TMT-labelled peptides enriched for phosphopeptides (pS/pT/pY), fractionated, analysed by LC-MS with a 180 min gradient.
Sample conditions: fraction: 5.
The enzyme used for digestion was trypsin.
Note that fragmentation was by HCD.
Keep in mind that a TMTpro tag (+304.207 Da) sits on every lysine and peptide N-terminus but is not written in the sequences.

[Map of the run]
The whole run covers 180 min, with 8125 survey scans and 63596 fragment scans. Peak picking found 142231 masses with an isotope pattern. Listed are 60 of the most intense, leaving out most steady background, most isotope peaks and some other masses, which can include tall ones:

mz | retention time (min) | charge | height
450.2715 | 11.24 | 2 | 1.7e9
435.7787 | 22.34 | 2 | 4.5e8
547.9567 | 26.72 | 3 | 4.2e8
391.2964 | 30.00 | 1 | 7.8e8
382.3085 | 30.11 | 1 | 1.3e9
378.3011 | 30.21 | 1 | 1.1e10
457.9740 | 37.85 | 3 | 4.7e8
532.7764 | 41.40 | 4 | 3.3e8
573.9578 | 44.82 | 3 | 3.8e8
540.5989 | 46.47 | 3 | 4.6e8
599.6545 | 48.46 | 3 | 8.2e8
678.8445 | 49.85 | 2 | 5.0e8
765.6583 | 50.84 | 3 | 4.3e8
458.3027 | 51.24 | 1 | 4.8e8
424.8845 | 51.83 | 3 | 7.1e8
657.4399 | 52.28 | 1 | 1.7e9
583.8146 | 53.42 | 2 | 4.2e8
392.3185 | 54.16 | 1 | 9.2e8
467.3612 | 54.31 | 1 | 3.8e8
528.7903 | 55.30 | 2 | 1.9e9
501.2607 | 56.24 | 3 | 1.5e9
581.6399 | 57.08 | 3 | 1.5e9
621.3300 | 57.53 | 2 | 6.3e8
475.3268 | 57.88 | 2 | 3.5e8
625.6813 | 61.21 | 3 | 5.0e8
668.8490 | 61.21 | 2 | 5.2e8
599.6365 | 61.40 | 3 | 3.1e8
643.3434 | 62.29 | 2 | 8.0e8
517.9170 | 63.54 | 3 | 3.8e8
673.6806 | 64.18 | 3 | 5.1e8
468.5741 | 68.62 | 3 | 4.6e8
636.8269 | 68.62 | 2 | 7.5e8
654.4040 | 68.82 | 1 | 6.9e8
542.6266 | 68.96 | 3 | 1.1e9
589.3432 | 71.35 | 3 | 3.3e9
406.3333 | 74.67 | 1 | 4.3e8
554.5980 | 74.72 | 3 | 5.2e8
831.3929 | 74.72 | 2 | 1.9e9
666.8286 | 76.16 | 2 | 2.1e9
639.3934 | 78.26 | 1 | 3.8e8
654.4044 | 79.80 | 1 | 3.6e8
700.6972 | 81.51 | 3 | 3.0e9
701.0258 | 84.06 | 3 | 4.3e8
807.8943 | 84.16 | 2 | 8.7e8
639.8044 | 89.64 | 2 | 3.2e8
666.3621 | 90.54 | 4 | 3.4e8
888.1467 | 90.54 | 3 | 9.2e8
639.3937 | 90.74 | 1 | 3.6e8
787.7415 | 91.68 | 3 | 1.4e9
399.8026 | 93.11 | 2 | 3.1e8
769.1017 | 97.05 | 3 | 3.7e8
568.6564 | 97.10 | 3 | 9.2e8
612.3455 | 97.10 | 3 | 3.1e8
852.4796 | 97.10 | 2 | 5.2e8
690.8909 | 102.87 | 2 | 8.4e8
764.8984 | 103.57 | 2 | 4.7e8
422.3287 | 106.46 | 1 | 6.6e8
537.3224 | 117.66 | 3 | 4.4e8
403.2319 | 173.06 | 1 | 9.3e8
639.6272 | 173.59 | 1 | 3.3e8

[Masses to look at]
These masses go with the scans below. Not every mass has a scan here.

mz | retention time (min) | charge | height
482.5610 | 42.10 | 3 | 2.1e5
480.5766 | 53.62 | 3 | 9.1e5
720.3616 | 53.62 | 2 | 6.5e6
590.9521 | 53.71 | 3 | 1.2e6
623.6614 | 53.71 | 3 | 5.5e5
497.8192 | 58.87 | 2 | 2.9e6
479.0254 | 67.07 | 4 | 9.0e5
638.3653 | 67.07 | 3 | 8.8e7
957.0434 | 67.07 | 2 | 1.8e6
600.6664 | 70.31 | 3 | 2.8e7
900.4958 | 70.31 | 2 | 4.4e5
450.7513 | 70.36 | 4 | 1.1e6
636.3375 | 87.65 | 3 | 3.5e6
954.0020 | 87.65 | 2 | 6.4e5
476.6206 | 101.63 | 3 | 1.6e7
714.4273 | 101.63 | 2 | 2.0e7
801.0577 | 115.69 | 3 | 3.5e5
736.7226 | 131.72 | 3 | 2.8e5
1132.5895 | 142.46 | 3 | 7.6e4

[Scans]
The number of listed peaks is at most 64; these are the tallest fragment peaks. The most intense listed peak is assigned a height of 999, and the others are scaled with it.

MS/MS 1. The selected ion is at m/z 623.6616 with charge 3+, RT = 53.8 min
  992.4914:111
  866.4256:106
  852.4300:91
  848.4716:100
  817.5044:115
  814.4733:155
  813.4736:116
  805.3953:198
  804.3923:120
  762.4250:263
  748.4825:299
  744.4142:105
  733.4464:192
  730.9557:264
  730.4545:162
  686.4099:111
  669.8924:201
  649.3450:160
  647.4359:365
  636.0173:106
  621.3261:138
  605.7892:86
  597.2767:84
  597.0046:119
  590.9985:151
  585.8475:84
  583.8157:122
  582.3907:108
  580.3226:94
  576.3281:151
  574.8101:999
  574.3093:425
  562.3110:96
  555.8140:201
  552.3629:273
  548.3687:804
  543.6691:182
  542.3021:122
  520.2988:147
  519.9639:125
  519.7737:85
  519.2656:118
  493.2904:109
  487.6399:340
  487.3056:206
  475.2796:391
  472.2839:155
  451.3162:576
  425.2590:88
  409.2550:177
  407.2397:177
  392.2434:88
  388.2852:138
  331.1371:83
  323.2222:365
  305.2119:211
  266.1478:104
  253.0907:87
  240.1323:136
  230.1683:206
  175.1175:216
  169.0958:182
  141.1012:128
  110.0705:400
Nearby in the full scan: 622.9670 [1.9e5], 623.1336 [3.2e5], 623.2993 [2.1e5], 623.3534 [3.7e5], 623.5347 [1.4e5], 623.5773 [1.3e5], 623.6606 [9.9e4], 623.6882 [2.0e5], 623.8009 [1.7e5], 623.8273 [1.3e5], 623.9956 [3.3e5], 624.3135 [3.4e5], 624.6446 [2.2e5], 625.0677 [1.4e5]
Candidates, best first: {"STPLT(+79.97)HDGQPK": "low", "ST(+79.97)PLTHDGQPK": "very low"}
Positional isomers that this scan does not fully resolve.
Marked peaks (top candidate):
- y2, 548.3687
- y1, 451.3162
- immonium H, 110.0705
- b2-H2O, 475.2796
- intact tag, 305.2119
- y4, 733.4464
- parent-H3PO4+++, 590.9985
- b2, 493.2904
- b5-H2O, 866.4256
- y5, 848.4716
- b1, 392.2434
- b7-H3PO4++, 519.7737
- b8++, 597.2767

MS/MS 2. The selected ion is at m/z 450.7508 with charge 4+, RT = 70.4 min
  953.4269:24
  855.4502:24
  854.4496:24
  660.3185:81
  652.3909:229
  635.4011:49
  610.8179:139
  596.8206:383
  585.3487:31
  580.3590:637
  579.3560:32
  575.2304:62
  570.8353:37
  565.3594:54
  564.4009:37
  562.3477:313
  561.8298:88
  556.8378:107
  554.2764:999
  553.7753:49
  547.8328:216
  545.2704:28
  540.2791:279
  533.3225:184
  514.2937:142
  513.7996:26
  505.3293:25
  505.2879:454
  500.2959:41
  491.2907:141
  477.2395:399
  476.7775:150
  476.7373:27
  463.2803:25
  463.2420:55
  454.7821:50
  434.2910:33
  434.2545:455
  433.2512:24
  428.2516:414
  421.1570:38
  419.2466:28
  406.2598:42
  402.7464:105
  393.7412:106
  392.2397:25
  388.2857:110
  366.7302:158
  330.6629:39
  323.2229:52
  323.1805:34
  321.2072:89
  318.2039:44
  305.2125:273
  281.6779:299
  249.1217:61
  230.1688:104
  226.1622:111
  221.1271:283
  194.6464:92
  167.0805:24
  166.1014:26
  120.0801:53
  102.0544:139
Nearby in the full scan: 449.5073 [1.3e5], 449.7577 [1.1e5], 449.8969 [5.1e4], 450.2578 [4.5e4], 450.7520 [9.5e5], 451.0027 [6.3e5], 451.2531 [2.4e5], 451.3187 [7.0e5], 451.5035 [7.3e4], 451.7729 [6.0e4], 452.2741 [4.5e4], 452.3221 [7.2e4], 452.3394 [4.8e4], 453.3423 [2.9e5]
Candidates, best first: {"EVPRS(+79.97)PGIEK": "high"}
Marked peaks:
- b7++, 554.2764
- y2, 580.3590
- b1, 434.2545
- b7-H3PO4++, 505.2879
- b5-H3PO4++, 428.2516
- b5++, 477.2395
- y2-H2O, 562.3477
- y2-H2O++, 281.6779
- intact tag, 305.2125
- b2, 533.3225
- y4-H2O++, 366.7302
- b6-H3PO4++, 476.7775
- b8++, 610.8179
- immonium E, 102.0544
- y1++, 226.1622
- b4++, 393.7412
- b8-H3PO4++, 561.8298
- int. PRS(+79.97)PG, 575.2304
- a1, 406.2598
- int. PRS(+79.97), 421.1570
- y1-NH3, 434.2910
- y8-H3PO4++, 585.3487
- b7-H2O++, 545.2704
- a2, 505.3293

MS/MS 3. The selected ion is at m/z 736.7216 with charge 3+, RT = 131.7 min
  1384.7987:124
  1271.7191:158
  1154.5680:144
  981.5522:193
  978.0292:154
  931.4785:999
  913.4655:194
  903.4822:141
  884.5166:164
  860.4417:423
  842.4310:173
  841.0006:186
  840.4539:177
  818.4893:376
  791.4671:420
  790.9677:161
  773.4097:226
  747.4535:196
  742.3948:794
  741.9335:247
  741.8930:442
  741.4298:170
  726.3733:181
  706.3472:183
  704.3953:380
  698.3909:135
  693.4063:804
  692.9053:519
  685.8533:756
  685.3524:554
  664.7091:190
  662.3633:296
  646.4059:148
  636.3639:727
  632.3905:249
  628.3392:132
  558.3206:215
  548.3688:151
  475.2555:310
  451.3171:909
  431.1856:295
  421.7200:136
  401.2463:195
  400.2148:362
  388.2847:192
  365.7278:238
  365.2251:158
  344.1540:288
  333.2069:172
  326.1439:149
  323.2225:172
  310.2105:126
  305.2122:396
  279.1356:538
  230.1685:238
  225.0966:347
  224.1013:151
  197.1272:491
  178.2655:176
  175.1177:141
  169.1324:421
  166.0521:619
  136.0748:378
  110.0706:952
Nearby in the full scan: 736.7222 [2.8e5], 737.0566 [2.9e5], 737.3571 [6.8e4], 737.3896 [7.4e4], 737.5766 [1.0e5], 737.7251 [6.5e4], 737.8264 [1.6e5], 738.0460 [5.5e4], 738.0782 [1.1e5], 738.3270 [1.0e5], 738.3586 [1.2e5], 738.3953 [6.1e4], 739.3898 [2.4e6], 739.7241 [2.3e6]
Candidates, best first: {"SRLS(+79.97)AIEIDIPVVSHST": "fairly high", "S(+79.97)RLSAIEIDIPVVSHST": "very low"}
Positional isomers that this scan does not fully resolve.
Marked peaks (top candidate):
- immonium H, 110.0706
- b10-H3PO4++ 13C, 693.4063
- b10++ 13C, 742.3948
- b9++ 13C, 685.8533
- b9-H3PO4++, 636.3639
- b9++, 685.3524
- b10-H3PO4++, 692.9053
- b10++, 741.8930
- intact tag, 305.2122
- y4, 431.1856
- y3, 344.1540
- b11-H3PO4++ 13C, 741.9335
- b4-H3PO4++, 365.7278
- b5-H3PO4++, 401.2463
- y7, 726.3733
- b11-H3PO4++, 741.4298
- b12-H3PO4++, 790.9677
- b9-H3PO4, 1271.7191
- y3-H2O, 326.1439
- int. IPV, 310.2105
- b10-H3PO4, 1384.7987

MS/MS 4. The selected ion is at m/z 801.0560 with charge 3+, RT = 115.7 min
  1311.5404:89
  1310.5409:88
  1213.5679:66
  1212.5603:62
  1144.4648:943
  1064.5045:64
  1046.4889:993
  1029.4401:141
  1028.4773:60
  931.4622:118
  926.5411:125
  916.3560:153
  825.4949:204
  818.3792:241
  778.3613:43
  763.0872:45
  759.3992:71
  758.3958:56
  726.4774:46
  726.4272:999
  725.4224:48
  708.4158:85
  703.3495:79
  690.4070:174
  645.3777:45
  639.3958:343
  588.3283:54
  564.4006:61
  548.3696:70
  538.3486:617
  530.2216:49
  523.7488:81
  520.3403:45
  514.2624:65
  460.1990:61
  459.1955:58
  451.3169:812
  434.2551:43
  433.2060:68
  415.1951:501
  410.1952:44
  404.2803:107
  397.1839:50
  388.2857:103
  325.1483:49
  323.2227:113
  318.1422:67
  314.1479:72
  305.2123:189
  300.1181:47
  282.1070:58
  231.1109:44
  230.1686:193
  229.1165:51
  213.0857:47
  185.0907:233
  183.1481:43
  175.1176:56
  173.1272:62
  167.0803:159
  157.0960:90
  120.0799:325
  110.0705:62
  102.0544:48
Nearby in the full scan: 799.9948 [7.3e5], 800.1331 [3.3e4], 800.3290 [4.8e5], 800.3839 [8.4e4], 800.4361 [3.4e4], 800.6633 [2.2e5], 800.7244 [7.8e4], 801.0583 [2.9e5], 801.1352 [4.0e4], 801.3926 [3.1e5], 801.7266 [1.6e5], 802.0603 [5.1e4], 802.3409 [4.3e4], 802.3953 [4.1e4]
Candidates, best first: {"VS(+79.97)DDDLDPSFTVSTSK": "fairly high"}
Marked peaks:
- y4, 726.4272
- b7-H3PO4, 1046.4889
- b7, 1144.4648
- y1, 451.3169
- y2, 538.3486
- y3, 639.3958
- immonium F, 120.0799
- b5-H3PO4, 818.3792
- int. PS, 185.0907
- y5, 825.4949
- intact tag, 305.2123
- int. PS-H2O, 167.0803
- b5, 916.3560
- b6, 1029.4401
- y6, 926.5411
- b6-H3PO4, 931.4622
- b1, 404.2803
- int. PS-CO, 157.0960
- b9-H2O 13C, 1311.5404
- b9-H2O, 1310.5409
- y4-H2O, 708.4158
- b4-H3PO4, 703.3495
- int. PSFT, 433.2060
- int. DPS-H2O, 282.1070
- b3-H3PO4, 588.3283
- int. DL, 229.1165
- int. DP, 213.0857
- int. DPS, 300.1181
- y2-H2O, 520.3403

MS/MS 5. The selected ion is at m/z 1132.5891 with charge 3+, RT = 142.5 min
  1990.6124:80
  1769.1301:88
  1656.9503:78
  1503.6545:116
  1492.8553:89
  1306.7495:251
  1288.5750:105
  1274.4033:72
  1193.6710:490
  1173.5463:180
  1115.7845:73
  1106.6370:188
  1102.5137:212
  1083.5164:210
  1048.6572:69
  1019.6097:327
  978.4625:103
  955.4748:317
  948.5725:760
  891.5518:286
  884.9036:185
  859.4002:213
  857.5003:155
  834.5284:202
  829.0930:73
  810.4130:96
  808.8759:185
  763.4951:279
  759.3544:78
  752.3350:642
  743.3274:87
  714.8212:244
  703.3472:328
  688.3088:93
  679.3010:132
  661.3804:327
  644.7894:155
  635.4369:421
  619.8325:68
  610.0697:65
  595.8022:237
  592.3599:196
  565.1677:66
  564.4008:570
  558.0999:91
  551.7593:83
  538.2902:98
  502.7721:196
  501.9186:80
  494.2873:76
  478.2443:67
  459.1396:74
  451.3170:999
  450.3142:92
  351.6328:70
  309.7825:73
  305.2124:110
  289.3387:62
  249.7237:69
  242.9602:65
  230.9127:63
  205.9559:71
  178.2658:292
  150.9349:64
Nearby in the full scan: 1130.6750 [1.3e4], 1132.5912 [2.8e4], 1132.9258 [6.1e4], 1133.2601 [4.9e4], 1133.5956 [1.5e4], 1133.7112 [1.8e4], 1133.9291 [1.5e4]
Candidates, best first: {"SSLS(+79.97)PVM(+15.99)ADSAGLTSVSVLSSAGGAQALK": "fairly high"}
Marked peaks:
- y1, 451.3170
- y7, 948.5725
- y2, 564.4008
- y10, 1193.6710
- y3, 635.4369
- b4-H3PO4, 661.3804
- y8, 1019.6097
- b6, 955.4748
- y6, 891.5518
- y4, 763.4951
- y11, 1306.7495
- b7, 1102.5137
- y5, 834.5284
- b3, 592.3599
- y9, 1106.6370
- b8, 1173.5463
- b6-H3PO4, 857.5003
- b12, 1503.6545
- intact tag, 305.2124
- b9, 1288.5750
- y13, 1492.8553
- b4, 759.3544

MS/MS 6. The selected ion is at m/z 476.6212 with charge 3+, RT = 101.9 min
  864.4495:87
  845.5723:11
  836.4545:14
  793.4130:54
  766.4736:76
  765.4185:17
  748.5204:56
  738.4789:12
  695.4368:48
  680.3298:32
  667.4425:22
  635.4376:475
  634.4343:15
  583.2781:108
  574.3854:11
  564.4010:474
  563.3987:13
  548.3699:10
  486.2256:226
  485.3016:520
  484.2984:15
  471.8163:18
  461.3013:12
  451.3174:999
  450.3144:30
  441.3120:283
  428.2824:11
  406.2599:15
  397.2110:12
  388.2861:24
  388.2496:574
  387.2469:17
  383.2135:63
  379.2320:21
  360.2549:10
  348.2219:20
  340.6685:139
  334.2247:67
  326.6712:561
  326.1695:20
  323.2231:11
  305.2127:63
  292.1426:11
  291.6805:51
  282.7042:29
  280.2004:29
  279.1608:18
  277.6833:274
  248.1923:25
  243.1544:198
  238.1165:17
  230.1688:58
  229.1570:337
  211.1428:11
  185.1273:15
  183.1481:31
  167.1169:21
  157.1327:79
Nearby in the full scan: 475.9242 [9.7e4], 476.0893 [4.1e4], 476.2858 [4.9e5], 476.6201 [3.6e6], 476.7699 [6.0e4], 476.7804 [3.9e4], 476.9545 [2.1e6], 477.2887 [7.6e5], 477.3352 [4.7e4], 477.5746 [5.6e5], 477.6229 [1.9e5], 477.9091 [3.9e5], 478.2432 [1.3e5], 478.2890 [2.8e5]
Candidates, best first: {"T(+79.97)PPLAIK": "high"}
Marked peaks:
- y1, 451.3174
- b2-H3PO4, 485.3016
- y3, 635.4376
- y2, 564.4010
- b1, 486.2256
- b2, 583.2781
- b5, 864.4495
- int. LA-CO, 157.1327
- b5-H3PO4, 766.4736
- intact tag, 305.2127
- y4, 748.5204
- b4, 793.4130
- b4-H3PO4, 695.4368
- b3, 680.3298
- int. PL-CO, 183.1481
- y2++, 282.7042
- int. PPLA, 379.2320
- y6++, 471.8163
- a4, 765.4185
- int. LA, 185.1273
- a5, 836.4545
- y5, 845.5723
- int. PL, 211.1428

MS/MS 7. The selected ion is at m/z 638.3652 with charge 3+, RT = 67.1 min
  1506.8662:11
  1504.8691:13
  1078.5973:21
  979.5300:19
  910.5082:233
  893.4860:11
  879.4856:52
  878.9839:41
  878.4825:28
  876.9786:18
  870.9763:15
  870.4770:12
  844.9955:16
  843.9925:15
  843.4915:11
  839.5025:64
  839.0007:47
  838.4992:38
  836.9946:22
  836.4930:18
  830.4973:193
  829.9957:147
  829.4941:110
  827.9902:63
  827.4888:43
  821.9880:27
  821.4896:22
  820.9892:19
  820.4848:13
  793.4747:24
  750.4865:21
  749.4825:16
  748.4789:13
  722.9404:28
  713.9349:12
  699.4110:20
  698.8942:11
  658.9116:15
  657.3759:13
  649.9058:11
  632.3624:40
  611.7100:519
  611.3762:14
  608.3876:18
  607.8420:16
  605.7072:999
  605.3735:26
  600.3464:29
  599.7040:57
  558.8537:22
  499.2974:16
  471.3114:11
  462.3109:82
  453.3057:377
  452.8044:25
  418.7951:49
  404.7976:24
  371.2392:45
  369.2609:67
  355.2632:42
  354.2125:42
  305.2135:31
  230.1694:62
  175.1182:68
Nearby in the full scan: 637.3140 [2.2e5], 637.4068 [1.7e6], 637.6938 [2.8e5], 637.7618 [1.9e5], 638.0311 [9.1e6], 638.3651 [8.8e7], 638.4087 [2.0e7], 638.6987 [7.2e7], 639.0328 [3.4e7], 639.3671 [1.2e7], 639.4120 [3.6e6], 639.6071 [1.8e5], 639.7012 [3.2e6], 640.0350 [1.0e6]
Candidates, best first: {"KVS(+79.97)PNVTQPVR": "high"}
Marked peaks:
- parent-H3PO4+++, 605.7072
- b3-H3PO4++, 453.3057
- y8, 910.5082
- y1, 175.1182
- b1++, 369.2609
- b2++, 418.7951
- y3, 371.2392
- y3-NH3, 354.2125
- parent-H2O+++, 632.3624
- intact tag, 305.2135
- y5, 600.3464
- b8-H3PO4++, 722.9404
- b5-H3PO4++, 558.8537
- y10-H3PO4, 1078.5973
- y6, 699.4110
- y9-H3PO4, 979.5300
- b6-H3PO4++, 608.3876
- y4, 499.2974
- b5++, 607.8420
- b7-H3PO4++, 658.9116
- b6++, 657.3759
- b7-H2O++, 698.8942
- y8-NH3, 893.4860

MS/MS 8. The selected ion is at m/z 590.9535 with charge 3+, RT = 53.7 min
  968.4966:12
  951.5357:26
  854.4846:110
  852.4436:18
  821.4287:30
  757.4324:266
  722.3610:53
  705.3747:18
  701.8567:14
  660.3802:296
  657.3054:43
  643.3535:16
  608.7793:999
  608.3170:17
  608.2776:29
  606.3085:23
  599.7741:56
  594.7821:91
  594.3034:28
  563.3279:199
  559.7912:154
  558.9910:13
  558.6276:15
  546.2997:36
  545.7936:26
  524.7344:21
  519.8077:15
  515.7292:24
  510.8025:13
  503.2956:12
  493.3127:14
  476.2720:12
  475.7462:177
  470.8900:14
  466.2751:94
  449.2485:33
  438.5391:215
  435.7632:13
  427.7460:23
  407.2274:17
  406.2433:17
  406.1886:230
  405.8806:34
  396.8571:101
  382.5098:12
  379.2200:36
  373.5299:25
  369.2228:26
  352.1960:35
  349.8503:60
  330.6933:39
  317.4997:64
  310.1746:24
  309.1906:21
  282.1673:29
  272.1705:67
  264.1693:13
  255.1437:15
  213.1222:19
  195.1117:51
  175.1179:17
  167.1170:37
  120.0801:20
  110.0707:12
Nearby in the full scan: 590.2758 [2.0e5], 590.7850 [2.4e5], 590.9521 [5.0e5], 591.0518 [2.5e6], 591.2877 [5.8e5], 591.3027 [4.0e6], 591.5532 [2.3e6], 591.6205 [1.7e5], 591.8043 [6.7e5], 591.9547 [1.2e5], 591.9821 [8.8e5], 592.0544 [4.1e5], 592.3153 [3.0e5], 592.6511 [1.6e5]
Candidates, best first: {"SSDQVFVHQS(+79.97)PR": "medium"}
Marked peaks:
- y2, 272.1705
- b4, 722.3610
- b5, 821.4287
- b3, 594.3034
- y5-H3PO4, 606.3085
- immonium F, 120.0801
- y7-H3PO4, 852.4436
- y6-H3PO4, 705.3747
- y1, 175.1179
- y2-NH3, 255.1437
- immonium H, 110.0707
- b6, 968.4966

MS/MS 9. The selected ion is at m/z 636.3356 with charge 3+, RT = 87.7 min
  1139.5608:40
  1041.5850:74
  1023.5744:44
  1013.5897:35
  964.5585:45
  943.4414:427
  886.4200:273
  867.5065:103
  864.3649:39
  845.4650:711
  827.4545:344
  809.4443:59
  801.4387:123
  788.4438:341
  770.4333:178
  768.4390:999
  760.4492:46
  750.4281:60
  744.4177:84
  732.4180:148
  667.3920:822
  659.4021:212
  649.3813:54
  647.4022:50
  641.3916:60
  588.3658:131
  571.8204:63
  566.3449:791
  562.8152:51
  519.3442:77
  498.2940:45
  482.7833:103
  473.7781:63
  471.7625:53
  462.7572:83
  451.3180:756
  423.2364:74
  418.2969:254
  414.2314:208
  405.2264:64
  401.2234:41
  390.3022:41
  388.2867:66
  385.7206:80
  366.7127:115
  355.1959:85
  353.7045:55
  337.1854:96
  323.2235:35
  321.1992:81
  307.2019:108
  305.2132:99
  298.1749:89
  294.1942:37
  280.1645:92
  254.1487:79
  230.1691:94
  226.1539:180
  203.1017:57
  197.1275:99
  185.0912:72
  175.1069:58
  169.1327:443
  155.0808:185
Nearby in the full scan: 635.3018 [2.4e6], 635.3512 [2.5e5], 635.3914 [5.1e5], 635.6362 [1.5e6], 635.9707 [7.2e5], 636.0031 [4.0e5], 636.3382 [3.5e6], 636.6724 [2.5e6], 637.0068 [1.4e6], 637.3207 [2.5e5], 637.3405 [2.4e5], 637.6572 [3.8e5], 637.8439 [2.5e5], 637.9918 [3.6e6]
Candidates, best first: {"LTS(+79.97)AEGPVTTDK": "high"}
Marked peaks:
- y4, 768.4390
- y3, 667.3920
- y2, 566.3449
- y1, 451.3180
- b6-H3PO4, 845.4650
- int. PV-CO, 169.1327
- b6, 943.4414
- b5-H3PO4, 788.4438
- b5, 886.4200
- b1, 418.2969
- b4-H3PO4, 659.4021
- int. GP, 155.0808
- b3-H3PO4, 588.3658
- y6++, 482.7833
- y5, 867.5065
- intact tag, 305.2132
- int. PV, 197.1275
- int. PVT-H2O, 280.1645
- int. PVT, 298.1749
- int. GPVT, 355.1959
- int. GPV, 254.1487
- b2, 519.3442
- b8-H3PO4, 1041.5850
- int. TT-H2O, 185.0912
- y6-H2O++, 473.7781
- y4-H2O, 750.4281
- int. TT-CO, 175.1069
- int. TT, 203.1017
- y3-H2O, 649.3813
- y6, 964.5585
- a1, 390.3022
- b8, 1139.5608

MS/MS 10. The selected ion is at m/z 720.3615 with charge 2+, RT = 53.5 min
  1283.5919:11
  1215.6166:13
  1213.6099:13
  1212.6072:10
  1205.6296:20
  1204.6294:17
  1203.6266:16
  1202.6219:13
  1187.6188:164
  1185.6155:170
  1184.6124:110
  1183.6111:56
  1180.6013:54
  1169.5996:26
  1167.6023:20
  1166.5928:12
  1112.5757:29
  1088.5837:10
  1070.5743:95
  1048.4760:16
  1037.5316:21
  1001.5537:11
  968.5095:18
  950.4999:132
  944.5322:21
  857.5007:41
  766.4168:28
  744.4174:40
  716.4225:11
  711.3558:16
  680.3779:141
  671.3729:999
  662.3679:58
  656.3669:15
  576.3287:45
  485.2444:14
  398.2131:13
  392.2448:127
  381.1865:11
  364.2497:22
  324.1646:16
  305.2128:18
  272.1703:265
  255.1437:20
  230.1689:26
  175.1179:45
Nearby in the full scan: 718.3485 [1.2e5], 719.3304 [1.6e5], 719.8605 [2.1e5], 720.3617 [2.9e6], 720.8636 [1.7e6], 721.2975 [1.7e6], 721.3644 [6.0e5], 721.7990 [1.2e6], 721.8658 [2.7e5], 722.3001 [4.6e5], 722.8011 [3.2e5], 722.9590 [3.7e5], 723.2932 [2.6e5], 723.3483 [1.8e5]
Candidates, best first: {"SPSPALSGS(+79.97)PR": "high"}
Marked peaks:
- parent-H3PO4++, 671.3729
- y2, 272.1703
- y10-H3PO4, 950.4999
- b1, 392.2448
- b9-H3PO4, 1070.5743
- y1, 175.1179
- b3, 576.3287
- b6, 857.5007
- b5, 744.4174
- y8-H3PO4, 766.4168
- a1, 364.2497
- b7, 944.5322
- y2-NH3, 255.1437
- intact tag, 305.2128
- y10, 1048.4760
- parent-H2O++, 711.3558
- y5-H3PO4, 485.2444
- y4-H3PO4, 398.2131
- a5, 716.4225
- b8, 1001.5537

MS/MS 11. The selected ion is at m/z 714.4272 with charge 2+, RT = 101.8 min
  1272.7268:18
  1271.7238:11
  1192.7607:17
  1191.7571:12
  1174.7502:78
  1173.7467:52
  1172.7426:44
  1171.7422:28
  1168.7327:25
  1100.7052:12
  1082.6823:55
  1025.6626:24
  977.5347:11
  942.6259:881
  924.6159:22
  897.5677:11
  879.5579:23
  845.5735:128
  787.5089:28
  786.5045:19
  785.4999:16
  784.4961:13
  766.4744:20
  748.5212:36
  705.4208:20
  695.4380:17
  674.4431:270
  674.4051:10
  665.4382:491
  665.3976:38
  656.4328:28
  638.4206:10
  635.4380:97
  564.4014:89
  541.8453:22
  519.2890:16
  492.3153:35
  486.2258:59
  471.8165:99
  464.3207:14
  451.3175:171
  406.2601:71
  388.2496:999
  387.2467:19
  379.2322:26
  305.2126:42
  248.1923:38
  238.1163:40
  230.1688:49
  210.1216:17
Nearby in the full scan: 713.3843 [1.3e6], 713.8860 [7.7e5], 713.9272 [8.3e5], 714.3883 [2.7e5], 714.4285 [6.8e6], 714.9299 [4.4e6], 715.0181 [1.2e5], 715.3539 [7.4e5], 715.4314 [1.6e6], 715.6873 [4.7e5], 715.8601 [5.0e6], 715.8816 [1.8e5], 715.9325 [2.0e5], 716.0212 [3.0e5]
The same neutral mass as scan 6, at another charge and at about the same time. Recurring here: that scan's b1, y1, y2, y3, y4, y5 and y6++.
Candidates, best first: {"T(+79.97)PPLAIK": "high"}
Marked peaks:
- y6, 942.6259
- parent-H3PO4++, 665.4382
- y1, 451.3175
- y5, 845.5735
- y6++, 471.8165
- y3, 635.4380
- y2, 564.4014
- b1, 486.2258
- intact tag, 305.2126
- y4, 748.5212
- int. PPLAI, 492.3153
- int. PPLA, 379.2322
- b6-H3PO4, 879.5579
- parent-H2O++, 705.4208
- b5-H3PO4, 766.4744
- b4-H3PO4, 695.4380
- b6, 977.5347

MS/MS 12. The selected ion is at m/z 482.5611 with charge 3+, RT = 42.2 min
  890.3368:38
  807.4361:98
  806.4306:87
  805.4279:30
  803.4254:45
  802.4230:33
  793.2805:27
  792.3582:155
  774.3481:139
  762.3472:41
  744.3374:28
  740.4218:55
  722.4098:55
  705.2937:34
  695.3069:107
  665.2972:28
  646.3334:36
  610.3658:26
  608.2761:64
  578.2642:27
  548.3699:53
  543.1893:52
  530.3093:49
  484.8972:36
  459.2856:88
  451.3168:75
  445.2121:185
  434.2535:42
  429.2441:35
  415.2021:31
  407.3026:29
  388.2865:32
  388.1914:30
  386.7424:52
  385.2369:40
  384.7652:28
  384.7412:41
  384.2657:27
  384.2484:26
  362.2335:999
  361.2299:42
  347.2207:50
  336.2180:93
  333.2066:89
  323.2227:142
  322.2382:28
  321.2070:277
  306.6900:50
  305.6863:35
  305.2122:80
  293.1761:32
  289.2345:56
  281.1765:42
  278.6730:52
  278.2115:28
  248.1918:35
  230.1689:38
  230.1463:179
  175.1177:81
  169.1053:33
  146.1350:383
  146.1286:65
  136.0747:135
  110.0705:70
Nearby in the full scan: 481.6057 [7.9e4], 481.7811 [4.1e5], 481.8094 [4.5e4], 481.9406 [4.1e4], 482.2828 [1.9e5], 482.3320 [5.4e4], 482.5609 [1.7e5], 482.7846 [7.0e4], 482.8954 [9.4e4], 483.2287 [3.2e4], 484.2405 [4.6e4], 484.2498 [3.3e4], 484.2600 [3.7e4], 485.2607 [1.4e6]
Candidates, best first: {"GPPPSYGGSS(+79.97)R": "low", "GPPPSYGGS(+79.97)SR": "low"}
Positional isomers that this scan does not fully resolve.
Marked peaks (top candidate):
- b1, 362.2335
- y5-H3PO4, 445.2121
- y8-H3PO4, 792.3582
- immonium Y, 136.0747
- y7-H3PO4, 695.3069
- b2, 459.2856
- y1, 175.1177
- intact tag, 305.2122
- y6-H3PO4, 608.2761
- b5, 740.4218
- b5-H2O, 722.4098
- y5, 543.1893
- y8, 890.3368
- y4-H3PO4, 388.1914
- y7, 793.2805

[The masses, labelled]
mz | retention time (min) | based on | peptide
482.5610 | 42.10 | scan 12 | GPPPSYGGSS(+79.97)R (site uncertain)
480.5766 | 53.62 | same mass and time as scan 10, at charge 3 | SPSPALSGS(+79.97)PR
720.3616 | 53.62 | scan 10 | SPSPALSGS(+79.97)PR
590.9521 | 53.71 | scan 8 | SSDQVFVHQS(+79.97)PR (uncertain)
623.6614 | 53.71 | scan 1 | STPLT(+79.97)HDGQPK (site uncertain)
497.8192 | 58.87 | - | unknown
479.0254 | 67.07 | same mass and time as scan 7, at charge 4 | KVS(+79.97)PNVTQPVR
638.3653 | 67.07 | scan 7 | KVS(+79.97)PNVTQPVR
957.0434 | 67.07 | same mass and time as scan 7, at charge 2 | KVS(+79.97)PNVTQPVR
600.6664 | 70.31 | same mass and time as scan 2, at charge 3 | EVPRS(+79.97)PGIEK
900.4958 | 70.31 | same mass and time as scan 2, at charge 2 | EVPRS(+79.97)PGIEK
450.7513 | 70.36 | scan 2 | EVPRS(+79.97)PGIEK
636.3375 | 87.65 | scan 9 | LTS(+79.97)AEGPVTTDK
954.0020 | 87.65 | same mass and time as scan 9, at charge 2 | LTS(+79.97)AEGPVTTDK
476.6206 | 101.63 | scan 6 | T(+79.97)PPLAIK
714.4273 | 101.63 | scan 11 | T(+79.97)PPLAIK
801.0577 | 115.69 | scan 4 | VS(+79.97)DDDLDPSFTVSTSK
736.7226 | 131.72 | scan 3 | SRLS(+79.97)AIEIDIPVVSHST (site uncertain)
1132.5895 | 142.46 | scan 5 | SSLS(+79.97)PVM(+15.99)ADSAGLTSVSVLSSAGGAQALK